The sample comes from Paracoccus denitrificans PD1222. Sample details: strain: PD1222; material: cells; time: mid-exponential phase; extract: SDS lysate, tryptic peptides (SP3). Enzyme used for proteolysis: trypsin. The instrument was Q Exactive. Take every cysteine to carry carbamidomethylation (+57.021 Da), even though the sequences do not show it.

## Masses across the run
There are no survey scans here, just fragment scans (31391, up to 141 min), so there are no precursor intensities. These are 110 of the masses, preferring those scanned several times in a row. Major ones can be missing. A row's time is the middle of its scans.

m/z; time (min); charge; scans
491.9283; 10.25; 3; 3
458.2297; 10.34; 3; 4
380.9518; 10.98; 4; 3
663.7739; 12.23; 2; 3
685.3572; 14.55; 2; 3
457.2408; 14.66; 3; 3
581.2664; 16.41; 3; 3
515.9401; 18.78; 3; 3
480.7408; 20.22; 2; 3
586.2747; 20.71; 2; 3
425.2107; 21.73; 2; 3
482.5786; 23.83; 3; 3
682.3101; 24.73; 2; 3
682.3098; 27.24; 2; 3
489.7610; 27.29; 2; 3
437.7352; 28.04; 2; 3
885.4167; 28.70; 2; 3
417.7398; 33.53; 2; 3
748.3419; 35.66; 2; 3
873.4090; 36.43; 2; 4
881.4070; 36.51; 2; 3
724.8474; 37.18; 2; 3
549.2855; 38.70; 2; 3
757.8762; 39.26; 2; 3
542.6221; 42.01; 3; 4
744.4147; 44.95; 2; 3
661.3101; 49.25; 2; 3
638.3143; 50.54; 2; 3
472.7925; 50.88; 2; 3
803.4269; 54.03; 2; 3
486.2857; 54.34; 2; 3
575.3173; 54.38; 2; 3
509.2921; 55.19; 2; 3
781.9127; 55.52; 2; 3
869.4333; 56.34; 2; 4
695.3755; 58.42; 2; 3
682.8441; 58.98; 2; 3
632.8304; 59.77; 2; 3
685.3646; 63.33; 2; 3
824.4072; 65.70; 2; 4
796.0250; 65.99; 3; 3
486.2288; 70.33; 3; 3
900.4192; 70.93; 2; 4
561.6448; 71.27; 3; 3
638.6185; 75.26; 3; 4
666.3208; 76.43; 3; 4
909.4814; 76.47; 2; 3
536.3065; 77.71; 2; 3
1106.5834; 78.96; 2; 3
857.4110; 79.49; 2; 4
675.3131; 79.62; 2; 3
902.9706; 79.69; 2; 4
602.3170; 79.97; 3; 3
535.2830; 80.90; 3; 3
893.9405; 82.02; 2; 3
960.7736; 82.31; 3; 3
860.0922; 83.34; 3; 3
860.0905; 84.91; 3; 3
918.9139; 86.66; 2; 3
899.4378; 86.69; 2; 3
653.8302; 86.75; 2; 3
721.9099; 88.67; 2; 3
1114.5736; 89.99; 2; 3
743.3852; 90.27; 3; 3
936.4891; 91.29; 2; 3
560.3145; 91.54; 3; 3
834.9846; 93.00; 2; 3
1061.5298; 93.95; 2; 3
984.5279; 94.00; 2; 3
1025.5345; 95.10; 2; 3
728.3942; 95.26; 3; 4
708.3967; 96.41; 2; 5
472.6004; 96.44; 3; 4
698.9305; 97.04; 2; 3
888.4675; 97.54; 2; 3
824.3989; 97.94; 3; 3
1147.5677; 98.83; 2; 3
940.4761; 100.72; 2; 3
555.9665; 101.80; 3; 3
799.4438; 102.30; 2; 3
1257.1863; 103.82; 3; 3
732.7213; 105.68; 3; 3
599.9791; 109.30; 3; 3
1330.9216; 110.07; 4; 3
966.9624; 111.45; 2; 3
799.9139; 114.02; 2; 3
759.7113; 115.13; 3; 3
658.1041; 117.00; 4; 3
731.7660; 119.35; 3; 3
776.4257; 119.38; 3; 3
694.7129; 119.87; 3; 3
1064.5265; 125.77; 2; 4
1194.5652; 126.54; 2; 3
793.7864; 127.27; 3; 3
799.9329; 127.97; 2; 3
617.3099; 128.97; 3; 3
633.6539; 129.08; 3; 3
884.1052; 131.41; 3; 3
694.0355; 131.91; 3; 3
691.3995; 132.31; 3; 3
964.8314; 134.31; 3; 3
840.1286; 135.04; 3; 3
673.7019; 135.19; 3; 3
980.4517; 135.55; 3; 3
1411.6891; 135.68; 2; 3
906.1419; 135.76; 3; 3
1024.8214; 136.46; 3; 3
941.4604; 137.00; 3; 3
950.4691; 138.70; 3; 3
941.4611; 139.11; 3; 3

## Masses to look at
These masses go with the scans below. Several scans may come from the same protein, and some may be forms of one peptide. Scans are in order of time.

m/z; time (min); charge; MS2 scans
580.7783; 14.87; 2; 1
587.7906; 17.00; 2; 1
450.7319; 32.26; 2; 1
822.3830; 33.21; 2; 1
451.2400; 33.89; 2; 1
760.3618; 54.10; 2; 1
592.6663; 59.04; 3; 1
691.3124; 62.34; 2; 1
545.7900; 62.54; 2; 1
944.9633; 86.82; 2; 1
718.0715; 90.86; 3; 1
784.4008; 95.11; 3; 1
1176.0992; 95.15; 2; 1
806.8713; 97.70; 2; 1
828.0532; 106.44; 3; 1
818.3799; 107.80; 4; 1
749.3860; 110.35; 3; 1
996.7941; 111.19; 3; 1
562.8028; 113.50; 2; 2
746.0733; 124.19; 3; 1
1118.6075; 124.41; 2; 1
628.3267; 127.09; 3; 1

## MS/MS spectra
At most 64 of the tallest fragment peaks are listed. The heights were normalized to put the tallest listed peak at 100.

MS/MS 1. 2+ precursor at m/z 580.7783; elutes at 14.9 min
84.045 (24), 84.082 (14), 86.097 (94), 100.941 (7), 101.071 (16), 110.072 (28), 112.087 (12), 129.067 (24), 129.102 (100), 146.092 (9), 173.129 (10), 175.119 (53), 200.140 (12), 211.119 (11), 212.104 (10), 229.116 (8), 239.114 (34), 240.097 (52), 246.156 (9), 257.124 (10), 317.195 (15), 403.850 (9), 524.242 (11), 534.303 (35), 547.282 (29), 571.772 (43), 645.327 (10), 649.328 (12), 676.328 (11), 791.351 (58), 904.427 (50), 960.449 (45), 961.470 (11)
Sequences that fit: {"QQLDETEAAR": "firm, 99%"}
Source protein: OmpA/MotB domain protein (Pden_1404, A1B1W1)
Annotated peaks:
- imm(E-H2O), 84.045
- imm(L/I), 86.097
- a1, 101.071
- imm(R-NH3), 112.087
- y1, 175.119
- int LD, 229.116
- b2-H2O, 239.114
- b2-NH3, 240.097
- y2, 246.156
- b2, 257.124
- y3, 317.195
- y5, 547.282
- p-H2O++, 571.772
- y6, 676.328
- y7, 791.351
- y8, 904.427

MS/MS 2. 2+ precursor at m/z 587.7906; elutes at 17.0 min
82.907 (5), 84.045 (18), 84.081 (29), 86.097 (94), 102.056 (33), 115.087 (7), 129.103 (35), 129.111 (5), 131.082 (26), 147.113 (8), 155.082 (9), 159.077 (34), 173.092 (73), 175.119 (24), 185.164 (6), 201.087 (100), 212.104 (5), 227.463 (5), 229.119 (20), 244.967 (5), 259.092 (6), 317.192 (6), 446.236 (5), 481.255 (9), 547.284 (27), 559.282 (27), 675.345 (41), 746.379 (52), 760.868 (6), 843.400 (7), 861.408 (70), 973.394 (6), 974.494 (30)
Sequences that fit: {"AEIDAQTEAAR": "firm, 99%"}
Source protein: OmpA/MotB domain protein (Pden_1404, A1B1W1)
Annotated peaks:
- imm(E-H2O), 84.045
- imm(L/I), 86.097
- imm(E), 102.056
- a2, 173.092
- y1, 175.119
- b2, 201.087
- int ID, 229.119
- y3, 317.192
- y4, 446.236
- y5, 547.284
- y6, 675.345
- y7, 746.379
- y8-H2O, 843.400
- y8, 861.408
- y9, 974.494

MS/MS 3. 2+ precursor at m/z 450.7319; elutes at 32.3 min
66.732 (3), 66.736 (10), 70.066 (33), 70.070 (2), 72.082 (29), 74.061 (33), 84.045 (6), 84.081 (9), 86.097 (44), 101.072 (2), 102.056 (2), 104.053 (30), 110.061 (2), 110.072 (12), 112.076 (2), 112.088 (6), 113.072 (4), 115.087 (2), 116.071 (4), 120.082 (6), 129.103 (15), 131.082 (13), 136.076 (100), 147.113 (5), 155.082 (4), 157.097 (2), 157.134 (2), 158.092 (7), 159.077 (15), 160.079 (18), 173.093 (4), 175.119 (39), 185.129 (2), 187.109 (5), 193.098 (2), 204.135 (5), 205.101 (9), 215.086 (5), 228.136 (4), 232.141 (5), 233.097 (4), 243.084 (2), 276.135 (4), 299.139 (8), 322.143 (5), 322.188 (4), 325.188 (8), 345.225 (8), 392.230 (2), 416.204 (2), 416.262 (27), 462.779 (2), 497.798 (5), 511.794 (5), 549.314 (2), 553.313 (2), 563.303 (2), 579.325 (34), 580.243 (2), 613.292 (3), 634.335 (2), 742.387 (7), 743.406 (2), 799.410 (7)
Sequences that fit: {"TGYYALGR": "firm, 99%"}
Source protein: Glycosyl transferase family 2 (Pden_1948, A1B3E6)
Annotated peaks:
- a1, 74.061
- imm(L/I), 86.097
- imm(R-NH3), 112.088
- a2, 131.082
- imm(Y), 136.076
- int AL-CO, 157.134
- y1-NH3, 158.092
- b2, 159.077
- y1, 175.119
- int AL, 185.129
- y2, 232.141
- b3, 322.143
- y3, 345.225
- y4, 416.262
- y5, 579.325
- y6, 742.387
- y7, 799.410

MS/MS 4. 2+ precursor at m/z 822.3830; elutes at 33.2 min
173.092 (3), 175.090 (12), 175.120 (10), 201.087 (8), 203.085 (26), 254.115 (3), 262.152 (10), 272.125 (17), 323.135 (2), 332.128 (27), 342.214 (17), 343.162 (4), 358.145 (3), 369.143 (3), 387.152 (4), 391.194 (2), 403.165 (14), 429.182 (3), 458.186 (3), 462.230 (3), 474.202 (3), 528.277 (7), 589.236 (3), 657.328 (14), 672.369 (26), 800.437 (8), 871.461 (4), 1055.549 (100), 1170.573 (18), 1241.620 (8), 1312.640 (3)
Sequences that fit: {"MAEAADPSAQPLAESR": "good, 90%"}
Source protein: LicD family protein (Pden_5030, A1BC46)
Annotated peaks:
- int AE-CO, 173.092
- a2, 175.090
- y1, 175.120
- int AE, 201.087
- b2, 203.085
- int AEA-H2O, 254.115
- y2, 262.152
- int AEA, 272.125
- b3, 332.128
- int AEAA, 343.162
- int EAAD, 387.152
- y3, 391.194
- b4, 403.165
- y4, 462.230
- b5, 474.202
- y10++, 528.277
- b6, 589.236
- y6, 672.369
- y7, 800.437
- y8, 871.461
- y10, 1055.549
- y11, 1170.573
- y12, 1241.620
- y13, 1312.640

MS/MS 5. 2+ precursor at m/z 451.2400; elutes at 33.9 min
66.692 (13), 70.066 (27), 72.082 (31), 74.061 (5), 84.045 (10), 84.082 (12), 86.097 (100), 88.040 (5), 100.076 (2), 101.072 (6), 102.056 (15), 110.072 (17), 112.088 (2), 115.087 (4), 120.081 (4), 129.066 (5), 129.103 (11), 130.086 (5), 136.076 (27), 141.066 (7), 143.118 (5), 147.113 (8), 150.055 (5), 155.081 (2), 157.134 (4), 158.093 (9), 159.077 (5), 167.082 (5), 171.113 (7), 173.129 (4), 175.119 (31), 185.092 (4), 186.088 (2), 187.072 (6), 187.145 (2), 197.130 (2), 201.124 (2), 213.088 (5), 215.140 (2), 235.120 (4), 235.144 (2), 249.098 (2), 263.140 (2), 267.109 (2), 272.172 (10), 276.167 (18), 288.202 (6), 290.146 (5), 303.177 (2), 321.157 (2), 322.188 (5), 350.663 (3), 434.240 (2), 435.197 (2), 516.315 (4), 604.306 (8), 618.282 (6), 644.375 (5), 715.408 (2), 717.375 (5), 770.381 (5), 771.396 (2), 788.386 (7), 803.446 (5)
Sequences that fit: {"ADAGALLDR": "firm, 99%"}
Source protein: LicD family protein (Pden_5030, A1BC46)
Annotated peaks:
- imm(L/I), 86.097
- imm(D), 88.040
- imm(R-NH3), 112.088
- y1-NH3, 158.093
- a2, 159.077
- y1, 175.119
- b2, 187.072
- y2, 290.146
- y4, 516.315
- y6, 644.375
- y7, 715.408

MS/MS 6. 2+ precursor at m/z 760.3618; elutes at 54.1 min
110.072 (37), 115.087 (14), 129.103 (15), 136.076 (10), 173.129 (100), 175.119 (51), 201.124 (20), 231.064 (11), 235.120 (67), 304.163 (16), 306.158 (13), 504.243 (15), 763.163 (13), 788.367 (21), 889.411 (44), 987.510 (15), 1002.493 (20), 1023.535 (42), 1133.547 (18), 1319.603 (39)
Sequences that fit: {"TVGEMLTFHAEER": "firm, 99%"}
Source protein: Glycosyl transferase family 2 (Pden_1948, A1B3E6)
Annotated peaks:
- imm(H), 110.072
- a2, 173.129
- y1, 175.119
- b2, 201.124
- y2, 304.163
- y4, 504.243
- y6, 788.367
- y7, 889.411
- y8, 1002.493
- y9, 1133.547
- y11, 1319.603

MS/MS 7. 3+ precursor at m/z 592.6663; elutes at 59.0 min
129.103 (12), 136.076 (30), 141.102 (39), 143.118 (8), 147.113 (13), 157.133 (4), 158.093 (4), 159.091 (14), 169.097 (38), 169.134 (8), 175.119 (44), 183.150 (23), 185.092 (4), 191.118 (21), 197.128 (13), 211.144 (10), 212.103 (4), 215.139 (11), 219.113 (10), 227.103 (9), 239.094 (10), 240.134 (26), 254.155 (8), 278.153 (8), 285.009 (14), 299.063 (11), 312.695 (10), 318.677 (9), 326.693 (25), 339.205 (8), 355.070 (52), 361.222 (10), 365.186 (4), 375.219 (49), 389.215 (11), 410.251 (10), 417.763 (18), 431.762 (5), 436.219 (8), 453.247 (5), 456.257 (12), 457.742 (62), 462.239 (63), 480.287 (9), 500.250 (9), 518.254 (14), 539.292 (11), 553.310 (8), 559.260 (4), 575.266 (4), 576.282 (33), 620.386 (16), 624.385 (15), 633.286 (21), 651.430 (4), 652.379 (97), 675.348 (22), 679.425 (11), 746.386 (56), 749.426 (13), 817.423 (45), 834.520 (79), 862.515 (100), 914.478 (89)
Sequences that fit: {"IEGRPVPLPAAVNPSMK": "firm, 99%"}
Source protein: SURF1-like protein (Pden_4316, A1BA36)
Annotated peaks:
- y1-H2O, 129.103
- int PA-CO, 141.102
- y1, 147.113
- int PA, 169.097
- int PV-CO, 169.134
- int PL-CO, 183.150
- int PS, 185.092
- int PV, 197.128
- int PL, 211.144
- int NP, 212.103
- a2, 215.139
- int PAA, 240.134
- y2, 278.153
- b6++, 326.693
- int PAAV, 339.205
- y3, 365.186
- b7++, 375.219
- int GRPV, 410.251
- b8++, 431.762
- int PAAVN, 453.247
- b4, 456.257
- y9++, 457.742
- y4, 462.239
- b9++, 480.287
- b5, 553.310
- y5-NH3, 559.260
- y5, 576.282
- a6, 624.385
- b6, 652.379
- y6, 675.348
- y7, 746.386
- b7, 749.426
- y8, 817.423
- a8, 834.520
- b8, 862.515
- y9, 914.478

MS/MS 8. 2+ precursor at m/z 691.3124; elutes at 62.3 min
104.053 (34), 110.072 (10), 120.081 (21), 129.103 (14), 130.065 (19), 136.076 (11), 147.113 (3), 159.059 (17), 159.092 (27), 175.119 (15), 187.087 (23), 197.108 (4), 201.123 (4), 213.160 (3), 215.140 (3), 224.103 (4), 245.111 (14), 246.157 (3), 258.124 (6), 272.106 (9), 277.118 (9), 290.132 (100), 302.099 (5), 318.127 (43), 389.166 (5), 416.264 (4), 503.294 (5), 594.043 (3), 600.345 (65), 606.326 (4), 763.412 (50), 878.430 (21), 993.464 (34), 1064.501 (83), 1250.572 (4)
Sequences that fit: {"MWADDYPSGLAR": "firm, 99%"}
Source protein: LicD family protein (Pden_5030, A1BC46)
Annotated peaks:
- imm(M), 104.053
- imm(Y), 136.076
- imm(W), 159.092
- y1, 175.119
- y2, 246.157
- int WA, 258.124
- a2, 290.132
- int ADD, 302.099
- b2, 318.127
- b3, 389.166
- y4, 416.264
- y5, 503.294
- y6, 600.345
- y7, 763.412
- y8, 878.430
- y9, 993.464
- y10, 1064.501
- y11, 1250.572

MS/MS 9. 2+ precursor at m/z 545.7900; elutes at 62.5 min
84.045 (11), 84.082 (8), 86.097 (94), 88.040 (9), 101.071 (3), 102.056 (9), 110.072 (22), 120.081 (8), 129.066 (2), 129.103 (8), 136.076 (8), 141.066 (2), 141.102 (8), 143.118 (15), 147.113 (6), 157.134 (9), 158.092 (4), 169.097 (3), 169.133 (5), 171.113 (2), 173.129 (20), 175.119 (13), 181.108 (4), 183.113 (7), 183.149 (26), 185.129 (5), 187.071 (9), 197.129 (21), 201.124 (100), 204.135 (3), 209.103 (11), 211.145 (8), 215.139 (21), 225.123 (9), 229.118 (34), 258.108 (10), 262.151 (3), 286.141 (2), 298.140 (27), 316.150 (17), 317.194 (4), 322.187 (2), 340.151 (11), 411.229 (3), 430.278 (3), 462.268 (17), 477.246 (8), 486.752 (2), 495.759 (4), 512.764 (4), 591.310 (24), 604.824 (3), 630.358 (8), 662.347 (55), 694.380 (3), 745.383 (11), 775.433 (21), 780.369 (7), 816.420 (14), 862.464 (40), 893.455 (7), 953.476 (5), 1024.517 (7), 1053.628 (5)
Sequences that fit: {"DLSLAESLSR": "firm, 99%"}
Source protein: N-acetylmuramoyl-L-alanine amidase (Pden_0578, A1AZJ6)
Annotated peaks:
- imm(E-H2O), 84.045
- imm(L/I), 86.097
- a1, 88.040
- imm(E), 102.056
- int LA-CO, 157.134
- y1-NH3, 158.092
- y1, 175.119
- int LA, 185.129
- a2, 201.124
- b2, 229.118
- y2, 262.151
- b3-H2O, 298.140
- b3, 316.150
- b4-H2O, 411.229
- y4, 462.268
- y5, 591.310
- y6, 662.347
- y7, 775.433
- y8, 862.464
Probable second peptide in the scan: ELDAAIAHADAEIAAR [z=3] - y3 317.194, y4 430.278, y6 630.358, y7 745.383, y8 816.420, y9 953.476, y10 1024.517

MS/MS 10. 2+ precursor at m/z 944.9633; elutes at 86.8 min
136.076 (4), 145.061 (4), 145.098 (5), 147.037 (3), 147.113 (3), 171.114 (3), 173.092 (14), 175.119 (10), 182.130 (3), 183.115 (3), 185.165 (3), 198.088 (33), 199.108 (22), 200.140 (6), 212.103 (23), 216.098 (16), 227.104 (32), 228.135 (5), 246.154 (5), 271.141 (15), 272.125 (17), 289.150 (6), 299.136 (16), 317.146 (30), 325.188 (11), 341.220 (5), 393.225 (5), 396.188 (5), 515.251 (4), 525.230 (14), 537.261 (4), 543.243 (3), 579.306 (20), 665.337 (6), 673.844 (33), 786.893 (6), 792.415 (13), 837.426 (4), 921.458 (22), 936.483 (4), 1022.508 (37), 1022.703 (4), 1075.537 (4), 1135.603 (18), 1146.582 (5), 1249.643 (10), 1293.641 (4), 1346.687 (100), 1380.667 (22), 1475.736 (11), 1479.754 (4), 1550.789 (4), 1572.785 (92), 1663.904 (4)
Sequences that fit: {"GSATPEPNLTENVWFAR": "firm, 99%"}
Source protein: SURF1-like protein (Pden_4316, A1BA36)
Annotated peaks:
- b2, 145.061
- int AT-CO, 145.098
- int TP-CO, 171.114
- int AT, 173.092
- y1, 175.119
- b3-H2O, 198.088
- int TP, 199.108
- int NL-CO, 200.140
- int PN, 212.103
- b3, 216.098
- int PE, 227.104
- int NL, 228.135
- y2, 246.154
- a4, 289.150
- b4-H2O, 299.136
- b4, 317.146
- int PNL, 325.188
- y3, 393.225
- b5-H2O, 396.188
- a6, 515.251
- b6-H2O, 525.230
- b6, 543.243
- y4, 579.306
- y11-NH3++, 665.337
- y11++, 673.844
- y13++, 786.893
- y6, 792.415
- y14++, 837.426
- y7, 921.458
- y8, 1022.508
- y9, 1135.603
- y10, 1249.643
- y11, 1346.687
- y12, 1475.736
- y13, 1572.785

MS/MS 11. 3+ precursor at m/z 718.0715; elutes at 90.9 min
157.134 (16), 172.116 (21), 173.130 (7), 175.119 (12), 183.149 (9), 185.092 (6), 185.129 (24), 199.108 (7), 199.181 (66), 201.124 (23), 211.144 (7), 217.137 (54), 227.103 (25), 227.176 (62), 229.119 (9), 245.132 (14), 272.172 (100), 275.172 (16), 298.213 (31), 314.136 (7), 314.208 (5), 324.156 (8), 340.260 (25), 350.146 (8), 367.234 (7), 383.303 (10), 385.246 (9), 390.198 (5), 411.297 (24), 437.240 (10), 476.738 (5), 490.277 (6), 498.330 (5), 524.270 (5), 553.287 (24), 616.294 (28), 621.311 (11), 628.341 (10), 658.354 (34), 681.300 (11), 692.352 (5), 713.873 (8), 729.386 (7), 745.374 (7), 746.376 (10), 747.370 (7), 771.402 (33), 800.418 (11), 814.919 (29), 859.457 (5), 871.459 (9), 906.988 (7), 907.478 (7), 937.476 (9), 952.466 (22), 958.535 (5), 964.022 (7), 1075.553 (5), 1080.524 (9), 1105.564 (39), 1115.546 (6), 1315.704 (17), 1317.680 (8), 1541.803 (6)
Sequences that fit: {"LILALSPEPLPAHALPEDGAK": "firm, 99%"}
Source protein: Glycosyl transferase family 2 (Pden_1948, A1B3E6)
Annotated peaks:
- int LA-CO, 157.134
- int PL-CO, 183.149
- int SP, 185.092
- int LA, 185.129
- int PE-CO, 199.108
- a2, 199.181
- y2-NH3, 201.124
- int PL, 211.144
- int PE, 227.103
- b2, 227.176
- y3, 275.172
- int ILA, 298.213
- int SPE, 314.136
- int PEP, 324.156
- b3, 340.260
- a4, 383.303
- int LALS, 385.246
- y4, 390.198
- b4, 411.297
- int PEPL, 437.240
- int PAHAL, 490.277
- y11++, 553.287
- y6, 616.294
- y13++, 658.354
- y14-H2O++, 713.873
- y7, 729.386
- y15++, 771.402
- y8, 800.418
- y16++, 814.919
- y17++, 871.459
- y18++, 906.988
- y9, 937.476
- y11, 1105.564
- y13, 1315.704
- y15, 1541.803

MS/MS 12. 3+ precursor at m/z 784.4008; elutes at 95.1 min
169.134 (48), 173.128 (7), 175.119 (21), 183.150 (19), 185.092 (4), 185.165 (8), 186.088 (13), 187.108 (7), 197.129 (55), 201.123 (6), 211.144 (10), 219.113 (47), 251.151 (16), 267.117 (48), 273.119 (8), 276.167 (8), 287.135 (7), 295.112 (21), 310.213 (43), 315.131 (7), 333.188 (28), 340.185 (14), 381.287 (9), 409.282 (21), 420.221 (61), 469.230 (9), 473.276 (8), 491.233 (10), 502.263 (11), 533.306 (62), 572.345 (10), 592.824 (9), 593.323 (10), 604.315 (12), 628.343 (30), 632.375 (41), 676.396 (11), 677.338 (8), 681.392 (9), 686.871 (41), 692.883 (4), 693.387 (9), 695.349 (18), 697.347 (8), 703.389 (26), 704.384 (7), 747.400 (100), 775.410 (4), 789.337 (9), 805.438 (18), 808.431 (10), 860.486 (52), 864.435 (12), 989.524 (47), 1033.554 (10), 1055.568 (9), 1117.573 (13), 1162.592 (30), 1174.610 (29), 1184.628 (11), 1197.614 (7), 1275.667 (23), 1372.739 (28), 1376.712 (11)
Sequences that fit: {"YMPVLVSGQTTGQEIDVLSGTR": "firm, 99%"}
Source protein: SURF1-like protein (Pden_4316, A1BA36)
Annotated peaks:
- int PV-CO, 169.134
- int LS-CO, 173.128
- y1, 175.119
- int GQ, 186.088
- int VS, 187.108
- int PV, 197.129
- int LS, 201.123
- a2, 267.117
- int SGQ, 273.119
- y2, 276.167
- int GQT, 287.135
- b2, 295.112
- int PVL, 310.213
- int GQE, 315.131
- y3, 333.188
- int PVLV, 409.282
- y4, 420.221
- b4, 491.233
- y5, 533.306
- b5, 604.315
- y6, 632.375
- b6, 703.389
- y7, 747.400
- y8, 860.486
- y9, 989.524
- y11, 1174.610
- y12, 1275.667
- y13, 1376.712

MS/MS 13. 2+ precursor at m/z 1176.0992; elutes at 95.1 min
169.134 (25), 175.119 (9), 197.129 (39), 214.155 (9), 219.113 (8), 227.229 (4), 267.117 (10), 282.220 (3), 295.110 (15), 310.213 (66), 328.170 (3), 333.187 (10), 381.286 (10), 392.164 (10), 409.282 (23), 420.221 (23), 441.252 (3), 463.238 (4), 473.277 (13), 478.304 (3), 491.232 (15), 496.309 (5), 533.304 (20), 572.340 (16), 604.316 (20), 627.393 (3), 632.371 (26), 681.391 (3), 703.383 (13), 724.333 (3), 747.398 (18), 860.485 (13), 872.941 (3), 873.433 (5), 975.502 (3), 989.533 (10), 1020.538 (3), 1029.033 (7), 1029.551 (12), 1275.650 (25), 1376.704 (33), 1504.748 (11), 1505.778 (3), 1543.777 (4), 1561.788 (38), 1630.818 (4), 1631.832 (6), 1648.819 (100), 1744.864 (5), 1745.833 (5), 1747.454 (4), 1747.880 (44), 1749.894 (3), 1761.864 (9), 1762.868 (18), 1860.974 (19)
Same neutral mass as scan 12, in a different charge state and at about the same time. The peaks in common include scan 12's y4, y5, y6, y7, y8, y9, y12 and y13.
Sequences that fit: {"YMPVLVSGQTTGQEIDVLSGTR": "firm, 99%"}
Source protein: SURF1-like protein (Pden_4316, A1BA36)
Annotated peaks:
- int PV-CO, 169.134
- y1, 175.119
- int PV, 197.129
- a2, 267.117
- b2, 295.110
- int PVL, 310.213
- int MPV, 328.170
- y3, 333.187
- b3, 392.164
- int PVLV, 409.282
- y4, 420.221
- int MPVL, 441.252
- a4, 463.238
- b4, 491.232
- y5, 533.304
- b5, 604.316
- y6, 632.371
- b6, 703.383
- y7, 747.398
- y8, 860.485
- b9, 975.502
- y9, 989.533
- y20-NH3++, 1020.538
- y20++, 1029.033
- y12, 1275.650
- y13, 1376.704
- y14, 1504.748
- y15-H2O, 1543.777
- y15, 1561.788
- y16-H2O, 1630.818
- y16-H2O 13C, 1631.832
- y16, 1648.819
- y17, 1747.880
- y18, 1860.974

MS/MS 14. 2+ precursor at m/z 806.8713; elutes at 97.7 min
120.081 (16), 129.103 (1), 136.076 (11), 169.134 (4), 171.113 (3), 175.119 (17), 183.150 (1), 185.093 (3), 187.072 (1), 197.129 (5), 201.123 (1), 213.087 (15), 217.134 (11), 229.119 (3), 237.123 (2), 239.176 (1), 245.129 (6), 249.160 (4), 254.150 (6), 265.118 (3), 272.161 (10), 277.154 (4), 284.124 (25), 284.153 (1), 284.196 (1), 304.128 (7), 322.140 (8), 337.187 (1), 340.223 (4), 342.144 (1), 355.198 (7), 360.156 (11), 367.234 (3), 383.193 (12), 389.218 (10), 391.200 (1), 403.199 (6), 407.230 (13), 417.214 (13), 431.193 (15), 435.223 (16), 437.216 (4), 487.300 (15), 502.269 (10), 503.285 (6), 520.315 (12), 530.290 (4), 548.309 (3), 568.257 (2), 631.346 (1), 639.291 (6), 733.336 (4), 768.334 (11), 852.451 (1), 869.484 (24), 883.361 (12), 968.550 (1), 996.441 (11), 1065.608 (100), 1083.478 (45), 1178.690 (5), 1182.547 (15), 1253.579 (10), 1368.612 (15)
Sequences that fit: {"FPDAVSLDEAMFDR": "firm, 99%"}
Source protein: Glycosyl transferase family 2 (Pden_1948, A1B3E6)
Annotated peaks:
- imm(F), 120.081
- y1, 175.119
- a2, 217.134
- b2, 245.129
- int PDA, 284.124
- b3-H2O, 342.144
- b3, 360.156
- int PDAV, 383.193
- a4, 403.199
- b4, 431.193
- y3, 437.216
- y4, 568.257
- y5, 639.291
- y13++, 733.336
- y6, 768.334
- y7, 883.361
- y8, 996.441
- y9, 1083.478
- y10, 1182.547
- y11, 1253.579
- y12, 1368.612
Probable second peptide in the scan: LGTYIPVPGIDGAALR [z=2] - b2 171.113, b3 272.161, b4 435.223, y5 487.300, b5 548.309, y9 869.484, y10 968.550, y11 1065.608, y12 1178.690

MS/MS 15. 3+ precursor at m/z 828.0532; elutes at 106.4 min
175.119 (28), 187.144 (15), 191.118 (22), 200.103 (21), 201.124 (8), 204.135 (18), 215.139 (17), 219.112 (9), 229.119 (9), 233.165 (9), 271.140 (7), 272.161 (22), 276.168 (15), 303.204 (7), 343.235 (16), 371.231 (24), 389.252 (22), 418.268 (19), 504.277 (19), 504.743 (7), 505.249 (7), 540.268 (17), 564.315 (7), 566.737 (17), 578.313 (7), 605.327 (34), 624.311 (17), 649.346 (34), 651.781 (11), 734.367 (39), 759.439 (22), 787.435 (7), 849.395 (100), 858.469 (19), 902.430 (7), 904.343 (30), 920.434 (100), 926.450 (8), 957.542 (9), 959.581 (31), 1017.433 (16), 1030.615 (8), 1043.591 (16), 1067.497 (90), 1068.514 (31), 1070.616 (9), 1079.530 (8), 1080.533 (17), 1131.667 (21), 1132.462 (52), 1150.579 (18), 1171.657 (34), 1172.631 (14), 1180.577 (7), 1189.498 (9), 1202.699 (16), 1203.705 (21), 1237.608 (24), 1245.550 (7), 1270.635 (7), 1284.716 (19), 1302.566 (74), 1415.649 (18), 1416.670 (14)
Sequences that fit: {"MLEHDYDIDLGLFADETDLTR": "firm, 99%"}
Source protein: LicD family protein (Pden_5030, A1BC46)
Annotated peaks:
- y1, 175.119
- int LT-CO, 187.144
- int FA-CO, 191.118
- int DI-CO, 201.124
- int LT, 215.139
- int FA, 219.112
- int DI, 229.119
- y2, 276.168
- y3, 389.252
- y4, 504.277
- b9++, 566.737
- y5, 605.327
- b11++, 651.781
- y6, 734.367
- y7, 849.395
- y8-H2O, 902.430
- b7, 904.343
- y8, 920.434
- b8, 1017.433
- y9, 1067.497
- b9, 1132.462
- y10, 1180.577
- y11, 1237.608
- b10, 1245.550
- b11, 1302.566
- b12, 1415.649

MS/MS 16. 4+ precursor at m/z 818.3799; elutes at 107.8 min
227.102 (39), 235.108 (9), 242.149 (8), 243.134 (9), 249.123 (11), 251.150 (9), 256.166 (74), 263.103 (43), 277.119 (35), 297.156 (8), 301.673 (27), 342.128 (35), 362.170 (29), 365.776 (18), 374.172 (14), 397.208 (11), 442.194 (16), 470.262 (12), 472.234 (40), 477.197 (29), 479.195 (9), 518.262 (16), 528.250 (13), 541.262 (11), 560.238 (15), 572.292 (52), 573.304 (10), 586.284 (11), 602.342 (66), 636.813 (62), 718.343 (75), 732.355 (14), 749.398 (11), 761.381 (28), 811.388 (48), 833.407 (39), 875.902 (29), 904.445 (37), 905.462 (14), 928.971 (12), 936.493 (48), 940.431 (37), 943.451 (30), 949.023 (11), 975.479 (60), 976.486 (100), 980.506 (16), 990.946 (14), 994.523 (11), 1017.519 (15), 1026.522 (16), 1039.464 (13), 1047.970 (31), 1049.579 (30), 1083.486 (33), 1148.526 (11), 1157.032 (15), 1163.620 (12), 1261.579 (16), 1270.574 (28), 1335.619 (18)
Sequences that fit: {"GVVFDVDPEFANTEEWYESIPEDSRPSR": "firm, 99%"}
Source protein: Heat shock protein HspQ (Pden_0818, A1B086)
Annotated peaks:
- int PE, 227.102
- int FD-CO, 235.108
- int EF-CO, 249.123
- b3, 256.166
- int FD, 263.103
- int EF, 277.119
- y5++, 301.673
- int DPE, 342.128
- int VFD, 362.170
- int PEF, 374.172
- y8++, 472.234
- int FDVD, 477.197
- int EWY, 479.195
- b5, 518.262
- y13+++, 541.262
- y10++, 572.292
- y5, 602.342
- y11++, 636.813
- y12++, 718.343
- b7, 732.355
- y13++, 811.388
- y14++, 875.902
- y15++, 940.431
- y8, 943.451
- y16++, 990.946
- y17-NH3++, 1039.464
- y17++, 1047.970
- y18++, 1083.486
- y19-NH3++, 1148.526
- y19++, 1157.032
- y21-NH3++, 1261.579

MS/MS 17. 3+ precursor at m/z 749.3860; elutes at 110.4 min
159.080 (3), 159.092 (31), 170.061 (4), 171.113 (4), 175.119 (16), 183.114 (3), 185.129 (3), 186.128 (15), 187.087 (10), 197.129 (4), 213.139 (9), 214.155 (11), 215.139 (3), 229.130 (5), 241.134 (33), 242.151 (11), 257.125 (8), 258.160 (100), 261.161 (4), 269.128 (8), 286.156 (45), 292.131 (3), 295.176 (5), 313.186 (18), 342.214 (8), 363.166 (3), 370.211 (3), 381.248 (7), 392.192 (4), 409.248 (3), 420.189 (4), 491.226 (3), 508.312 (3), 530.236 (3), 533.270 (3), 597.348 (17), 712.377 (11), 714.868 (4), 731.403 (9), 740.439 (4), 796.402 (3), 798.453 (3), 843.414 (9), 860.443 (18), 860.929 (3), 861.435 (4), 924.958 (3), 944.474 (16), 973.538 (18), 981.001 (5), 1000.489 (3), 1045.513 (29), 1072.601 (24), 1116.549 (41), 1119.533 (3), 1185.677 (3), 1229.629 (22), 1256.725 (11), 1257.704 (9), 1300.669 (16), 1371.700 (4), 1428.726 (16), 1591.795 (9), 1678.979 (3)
Sequences that fit: {"WVLGAGAYGAALATTMDHTLAR": "firm, 99%"}
Source protein: LicD family protein (Pden_5030, A1BC46)
Annotated peaks:
- imm(W), 159.092
- int LG, 171.113
- y1, 175.119
- int AL, 185.129
- int TL-H2O, 197.129
- int TL, 215.139
- y2-NH3, 229.130
- int LGA, 242.151
- int GAGA, 257.125
- a2, 258.160
- b2, 286.156
- int GAY, 292.131
- int GAAL, 313.186
- y3-NH3, 342.214
- int AGAY, 363.166
- y5, 597.348
- y6, 712.377
- y14++, 714.868
- y15++, 796.402
- y7, 843.414
- y20++, 981.001
- y9, 1045.513
- y10, 1116.549
- y11, 1229.629
- y12, 1300.669
- y13, 1371.700
- y14, 1428.726
- y15, 1591.795

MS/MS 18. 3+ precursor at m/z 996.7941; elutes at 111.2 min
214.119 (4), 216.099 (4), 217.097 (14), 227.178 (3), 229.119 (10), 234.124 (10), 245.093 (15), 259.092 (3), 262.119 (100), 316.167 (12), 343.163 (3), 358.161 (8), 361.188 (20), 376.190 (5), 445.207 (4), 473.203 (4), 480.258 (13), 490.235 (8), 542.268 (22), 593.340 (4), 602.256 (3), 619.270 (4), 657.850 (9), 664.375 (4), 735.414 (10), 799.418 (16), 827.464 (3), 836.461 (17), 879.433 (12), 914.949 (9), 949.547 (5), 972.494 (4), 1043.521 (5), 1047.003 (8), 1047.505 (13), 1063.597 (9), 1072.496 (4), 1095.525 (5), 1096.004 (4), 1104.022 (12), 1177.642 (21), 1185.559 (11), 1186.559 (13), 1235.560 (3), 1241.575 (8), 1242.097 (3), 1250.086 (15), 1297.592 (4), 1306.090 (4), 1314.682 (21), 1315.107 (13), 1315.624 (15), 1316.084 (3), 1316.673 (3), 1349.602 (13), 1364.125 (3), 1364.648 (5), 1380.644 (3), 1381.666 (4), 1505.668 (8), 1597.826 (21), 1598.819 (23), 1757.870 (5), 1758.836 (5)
Sequences that fit: {"FNVEEYNTYACPWHNNLTAAIASFR": "firm, 99%"}
Source protein: Glycosyl transferase family 2 (Pden_1948, A1B3E6)
Annotated peaks:
- int NV, 214.119
- int NT, 216.099
- int VE, 229.119
- a2, 234.124
- b2-NH3, 245.093
- int EE, 259.092
- b2, 262.119
- int NVE, 343.163
- int VEE, 358.161
- b3, 361.188
- b4-NH3, 473.203
- y4, 480.258
- b4, 490.235
- y5, 593.340
- b5-NH3, 602.256
- b5, 619.270
- y12++, 657.850
- y6, 664.375
- y7, 735.414
- y14++, 799.418
- y8, 836.461
- y15++, 879.433
- y16++, 914.949
- y9, 949.547
- y18++, 1047.003
- y18++ 13C, 1047.505
- y10, 1063.597
- y19-NH3++, 1095.525
- y19++, 1104.022
- y11, 1177.642
- y20++, 1185.559
- y21-NH3++, 1241.575
- y21++, 1250.086
- y22-NH3++, 1306.090
- y12, 1314.682
- y23++, 1364.125
- y14, 1597.826
- y14 13C, 1598.819
- y15, 1757.870

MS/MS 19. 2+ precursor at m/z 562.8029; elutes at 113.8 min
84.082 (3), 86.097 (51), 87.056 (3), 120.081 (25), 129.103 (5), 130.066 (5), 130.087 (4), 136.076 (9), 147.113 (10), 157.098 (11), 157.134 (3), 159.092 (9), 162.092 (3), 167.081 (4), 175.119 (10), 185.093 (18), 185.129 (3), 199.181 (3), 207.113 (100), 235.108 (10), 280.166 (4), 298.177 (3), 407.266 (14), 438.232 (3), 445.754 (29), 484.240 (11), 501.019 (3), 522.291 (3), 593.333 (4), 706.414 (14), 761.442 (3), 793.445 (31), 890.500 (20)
Sequences that fit: {"SFPSLADFLK": "firm, 99%"}
Source protein: Glycosyl transferase family 2 (Pden_1948, A1B3E6)
Annotated peaks:
- imm(K-NH3), 84.082
- imm(L/I), 86.097
- imm(F), 120.081
- y1-H2O, 129.103
- y1-NH3, 130.087
- y1, 147.113
- int PS-CO, 157.098
- int LA-CO, 157.134
- int PS-H2O, 167.081
- int PS, 185.093
- int LA, 185.129
- a2, 207.113
- b2, 235.108
- int PSL-H2O, 280.166
- int PSL, 298.177
- y3, 407.266
- y8++, 445.754
- int PSLAD, 484.240
- y4, 522.291
- y5, 593.333
- y6, 706.414
- y7, 793.445
- y8, 890.500

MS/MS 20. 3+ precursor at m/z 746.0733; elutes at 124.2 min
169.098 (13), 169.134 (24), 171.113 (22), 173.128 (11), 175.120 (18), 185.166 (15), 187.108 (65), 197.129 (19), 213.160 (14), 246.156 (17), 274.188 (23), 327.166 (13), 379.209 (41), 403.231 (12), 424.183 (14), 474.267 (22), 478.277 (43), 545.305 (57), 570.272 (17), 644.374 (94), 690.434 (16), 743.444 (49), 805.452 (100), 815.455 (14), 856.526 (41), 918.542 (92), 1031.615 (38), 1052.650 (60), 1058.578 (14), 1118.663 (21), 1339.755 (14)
Sequences that fit: {"DVPAMAAQLGTEPVLVVAAEVR": "good, 90%"}
Source protein: SURF1-like protein (Pden_4316, A1BA36)
Annotated peaks:
- int PA, 169.098
- int VP-CO, 169.134
- y1, 175.120
- int VL-CO, 185.166
- a2, 187.108
- int VP, 197.129
- int VL, 213.160
- y2, 274.188
- y3, 403.231
- y4, 474.267
- y5, 545.305
- int PAMAAQ, 570.272
- y6, 644.374
- y7, 743.444
- y8, 856.526
- y10, 1052.650
- y13, 1339.755
Probable second peptide in the scan: LGSNSLIDLVVFGR [z=2] - b2 171.113, y3 379.209, y4 478.277, y6 690.434, y8 918.542, y10 1118.663

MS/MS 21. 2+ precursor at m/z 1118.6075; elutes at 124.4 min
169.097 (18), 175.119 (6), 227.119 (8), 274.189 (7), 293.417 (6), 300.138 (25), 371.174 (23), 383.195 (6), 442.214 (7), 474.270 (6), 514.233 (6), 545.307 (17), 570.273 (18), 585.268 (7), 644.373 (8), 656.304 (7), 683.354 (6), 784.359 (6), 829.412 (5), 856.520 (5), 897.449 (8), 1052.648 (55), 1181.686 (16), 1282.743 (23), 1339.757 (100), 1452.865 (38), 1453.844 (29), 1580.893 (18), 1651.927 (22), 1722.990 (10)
Same neutral mass as scan 20, in a different charge state and at about the same time. Shared peaks include scan 20's y1, y2, y4, y5, y6, y8, y10 and y13.
Sequences that fit: {"DVPAMAAQLGTEPVLVVAAEVR": "firm, 99%"}
Source protein: SURF1-like protein (Pden_4316, A1BA36)
Annotated peaks:
- int PA, 169.097
- y1, 175.119
- y2, 274.189
- int PAM, 300.138
- int PAMA, 371.174
- b4, 383.195
- int PAMAA, 442.214
- y4, 474.270
- b5, 514.233
- y5, 545.307
- int PAMAAQ, 570.273
- b6, 585.268
- y6, 644.373
- b7, 656.304
- b8, 784.359
- y8, 856.520
- b9, 897.449
- y10, 1052.648
- y11, 1181.686
- y12, 1282.743
- y13, 1339.757
- y14, 1452.865
- y15, 1580.893
- y16, 1651.927
- y17, 1722.990

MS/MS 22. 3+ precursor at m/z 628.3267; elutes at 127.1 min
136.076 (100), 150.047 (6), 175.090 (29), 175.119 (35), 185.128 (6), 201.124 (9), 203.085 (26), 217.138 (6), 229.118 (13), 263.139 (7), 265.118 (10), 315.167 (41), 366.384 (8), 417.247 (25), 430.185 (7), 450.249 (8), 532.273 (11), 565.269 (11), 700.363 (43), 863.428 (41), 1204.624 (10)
Sequences that fit: {"AMLTYVIDLYAPDLER": "firm, 99%"}
Source protein: Glycosyl transferase family 2 (Pden_1948, A1B3E6)
Annotated peaks:
- imm(Y), 136.076
- a2, 175.090
- y1, 175.119
- int ID-CO, 201.124
- b2, 203.085
- int ID, 229.118
- int YV, 263.139
- int TY, 265.118
- y5++, 315.167
- y3, 417.247
- y4, 532.273
- y6, 700.363
- y7, 863.428
- y10, 1204.624

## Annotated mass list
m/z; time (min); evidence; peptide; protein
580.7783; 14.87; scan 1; QQLDETEAAR; OmpA/MotB domain protein (A1B1W1)
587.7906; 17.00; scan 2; AEIDAQTEAAR; OmpA/MotB domain protein (A1B1W1)
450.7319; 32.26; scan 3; TGYYALGR; Glycosyl transferase family 2 (A1B3E6)
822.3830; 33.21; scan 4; MAEAADPSAQPLAESR; LicD family protein (A1BC46)
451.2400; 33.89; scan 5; ADAGALLDR; LicD family protein (A1BC46)
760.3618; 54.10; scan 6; TVGEMLTFHAEER; Glycosyl transferase family 2 (A1B3E6)
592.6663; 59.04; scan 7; IEGRPVPLPAAVNPSMK; SURF1-like protein (A1BA36)
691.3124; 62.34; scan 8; MWADDYPSGLAR; LicD family protein (A1BC46)
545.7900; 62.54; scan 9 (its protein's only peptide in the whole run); DLSLAESLSR; N-acetylmuramoyl-L-alanine amidase (A1AZJ6) (rests on one peptide)
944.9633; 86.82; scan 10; GSATPEPNLTENVWFAR; SURF1-like protein (A1BA36)
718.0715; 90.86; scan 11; LILALSPEPLPAHALPEDGAK; Glycosyl transferase family 2 (A1B3E6)
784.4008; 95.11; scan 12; YMPVLVSGQTTGQEIDVLSGTR; SURF1-like protein (A1BA36)
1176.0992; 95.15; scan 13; YMPVLVSGQTTGQEIDVLSGTR; SURF1-like protein (A1BA36)
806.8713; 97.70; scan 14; FPDAVSLDEAMFDR; Glycosyl transferase family 2 (A1B3E6)
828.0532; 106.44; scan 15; MLEHDYDIDLGLFADETDLTR; LicD family protein (A1BC46)
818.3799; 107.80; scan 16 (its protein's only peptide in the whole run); GVVFDVDPEFANTEEWYESIPEDSRPSR; Heat shock protein HspQ (A1B086) (rests on one peptide)
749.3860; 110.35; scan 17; WVLGAGAYGAALATTMDHTLAR; LicD family protein (A1BC46)
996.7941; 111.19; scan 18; FNVEEYNTYACPWHNNLTAAIASFR; Glycosyl transferase family 2 (A1B3E6)
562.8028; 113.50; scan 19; SFPSLADFLK; Glycosyl transferase family 2 (A1B3E6)
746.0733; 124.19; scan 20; DVPAMAAQLGTEPVLVVAAEVR; SURF1-like protein (A1BA36)
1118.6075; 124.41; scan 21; DVPAMAAQLGTEPVLVVAAEVR; SURF1-like protein (A1BA36)
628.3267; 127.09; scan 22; AMLTYVIDLYAPDLER; Glycosyl transferase family 2 (A1B3E6)

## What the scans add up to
- Scans 1 and 2: 2 peptides of OmpA/MotB domain protein (Pden_1404, A1B1W1). These scans cover residues 102-112 and 137-146 of its 463 residues.
- Scans 3, 6, 11, 14, 18, 19 and 22: 7 peptides of Glycosyl transferase family 2 (Pden_1948, A1B3E6). These scans cover residues 2-11, 47-67, 117-129, 132-169 and 222-246 of its 291 residues.
- Scans 4, 5, 8, 15 and 17: 5 peptides of LicD family protein (Pden_5030, A1BC46). These scans cover residues 25-46, 52-63, 142-150, 155-170 and 221-241 of its 424 residues.
- Scans 7, 10, 12, 13, 20 and 21: 4 peptides of SURF1-like protein (Pden_4316, A1BA36). These scans cover residues 43-81 and 135-173 of its 223 residues.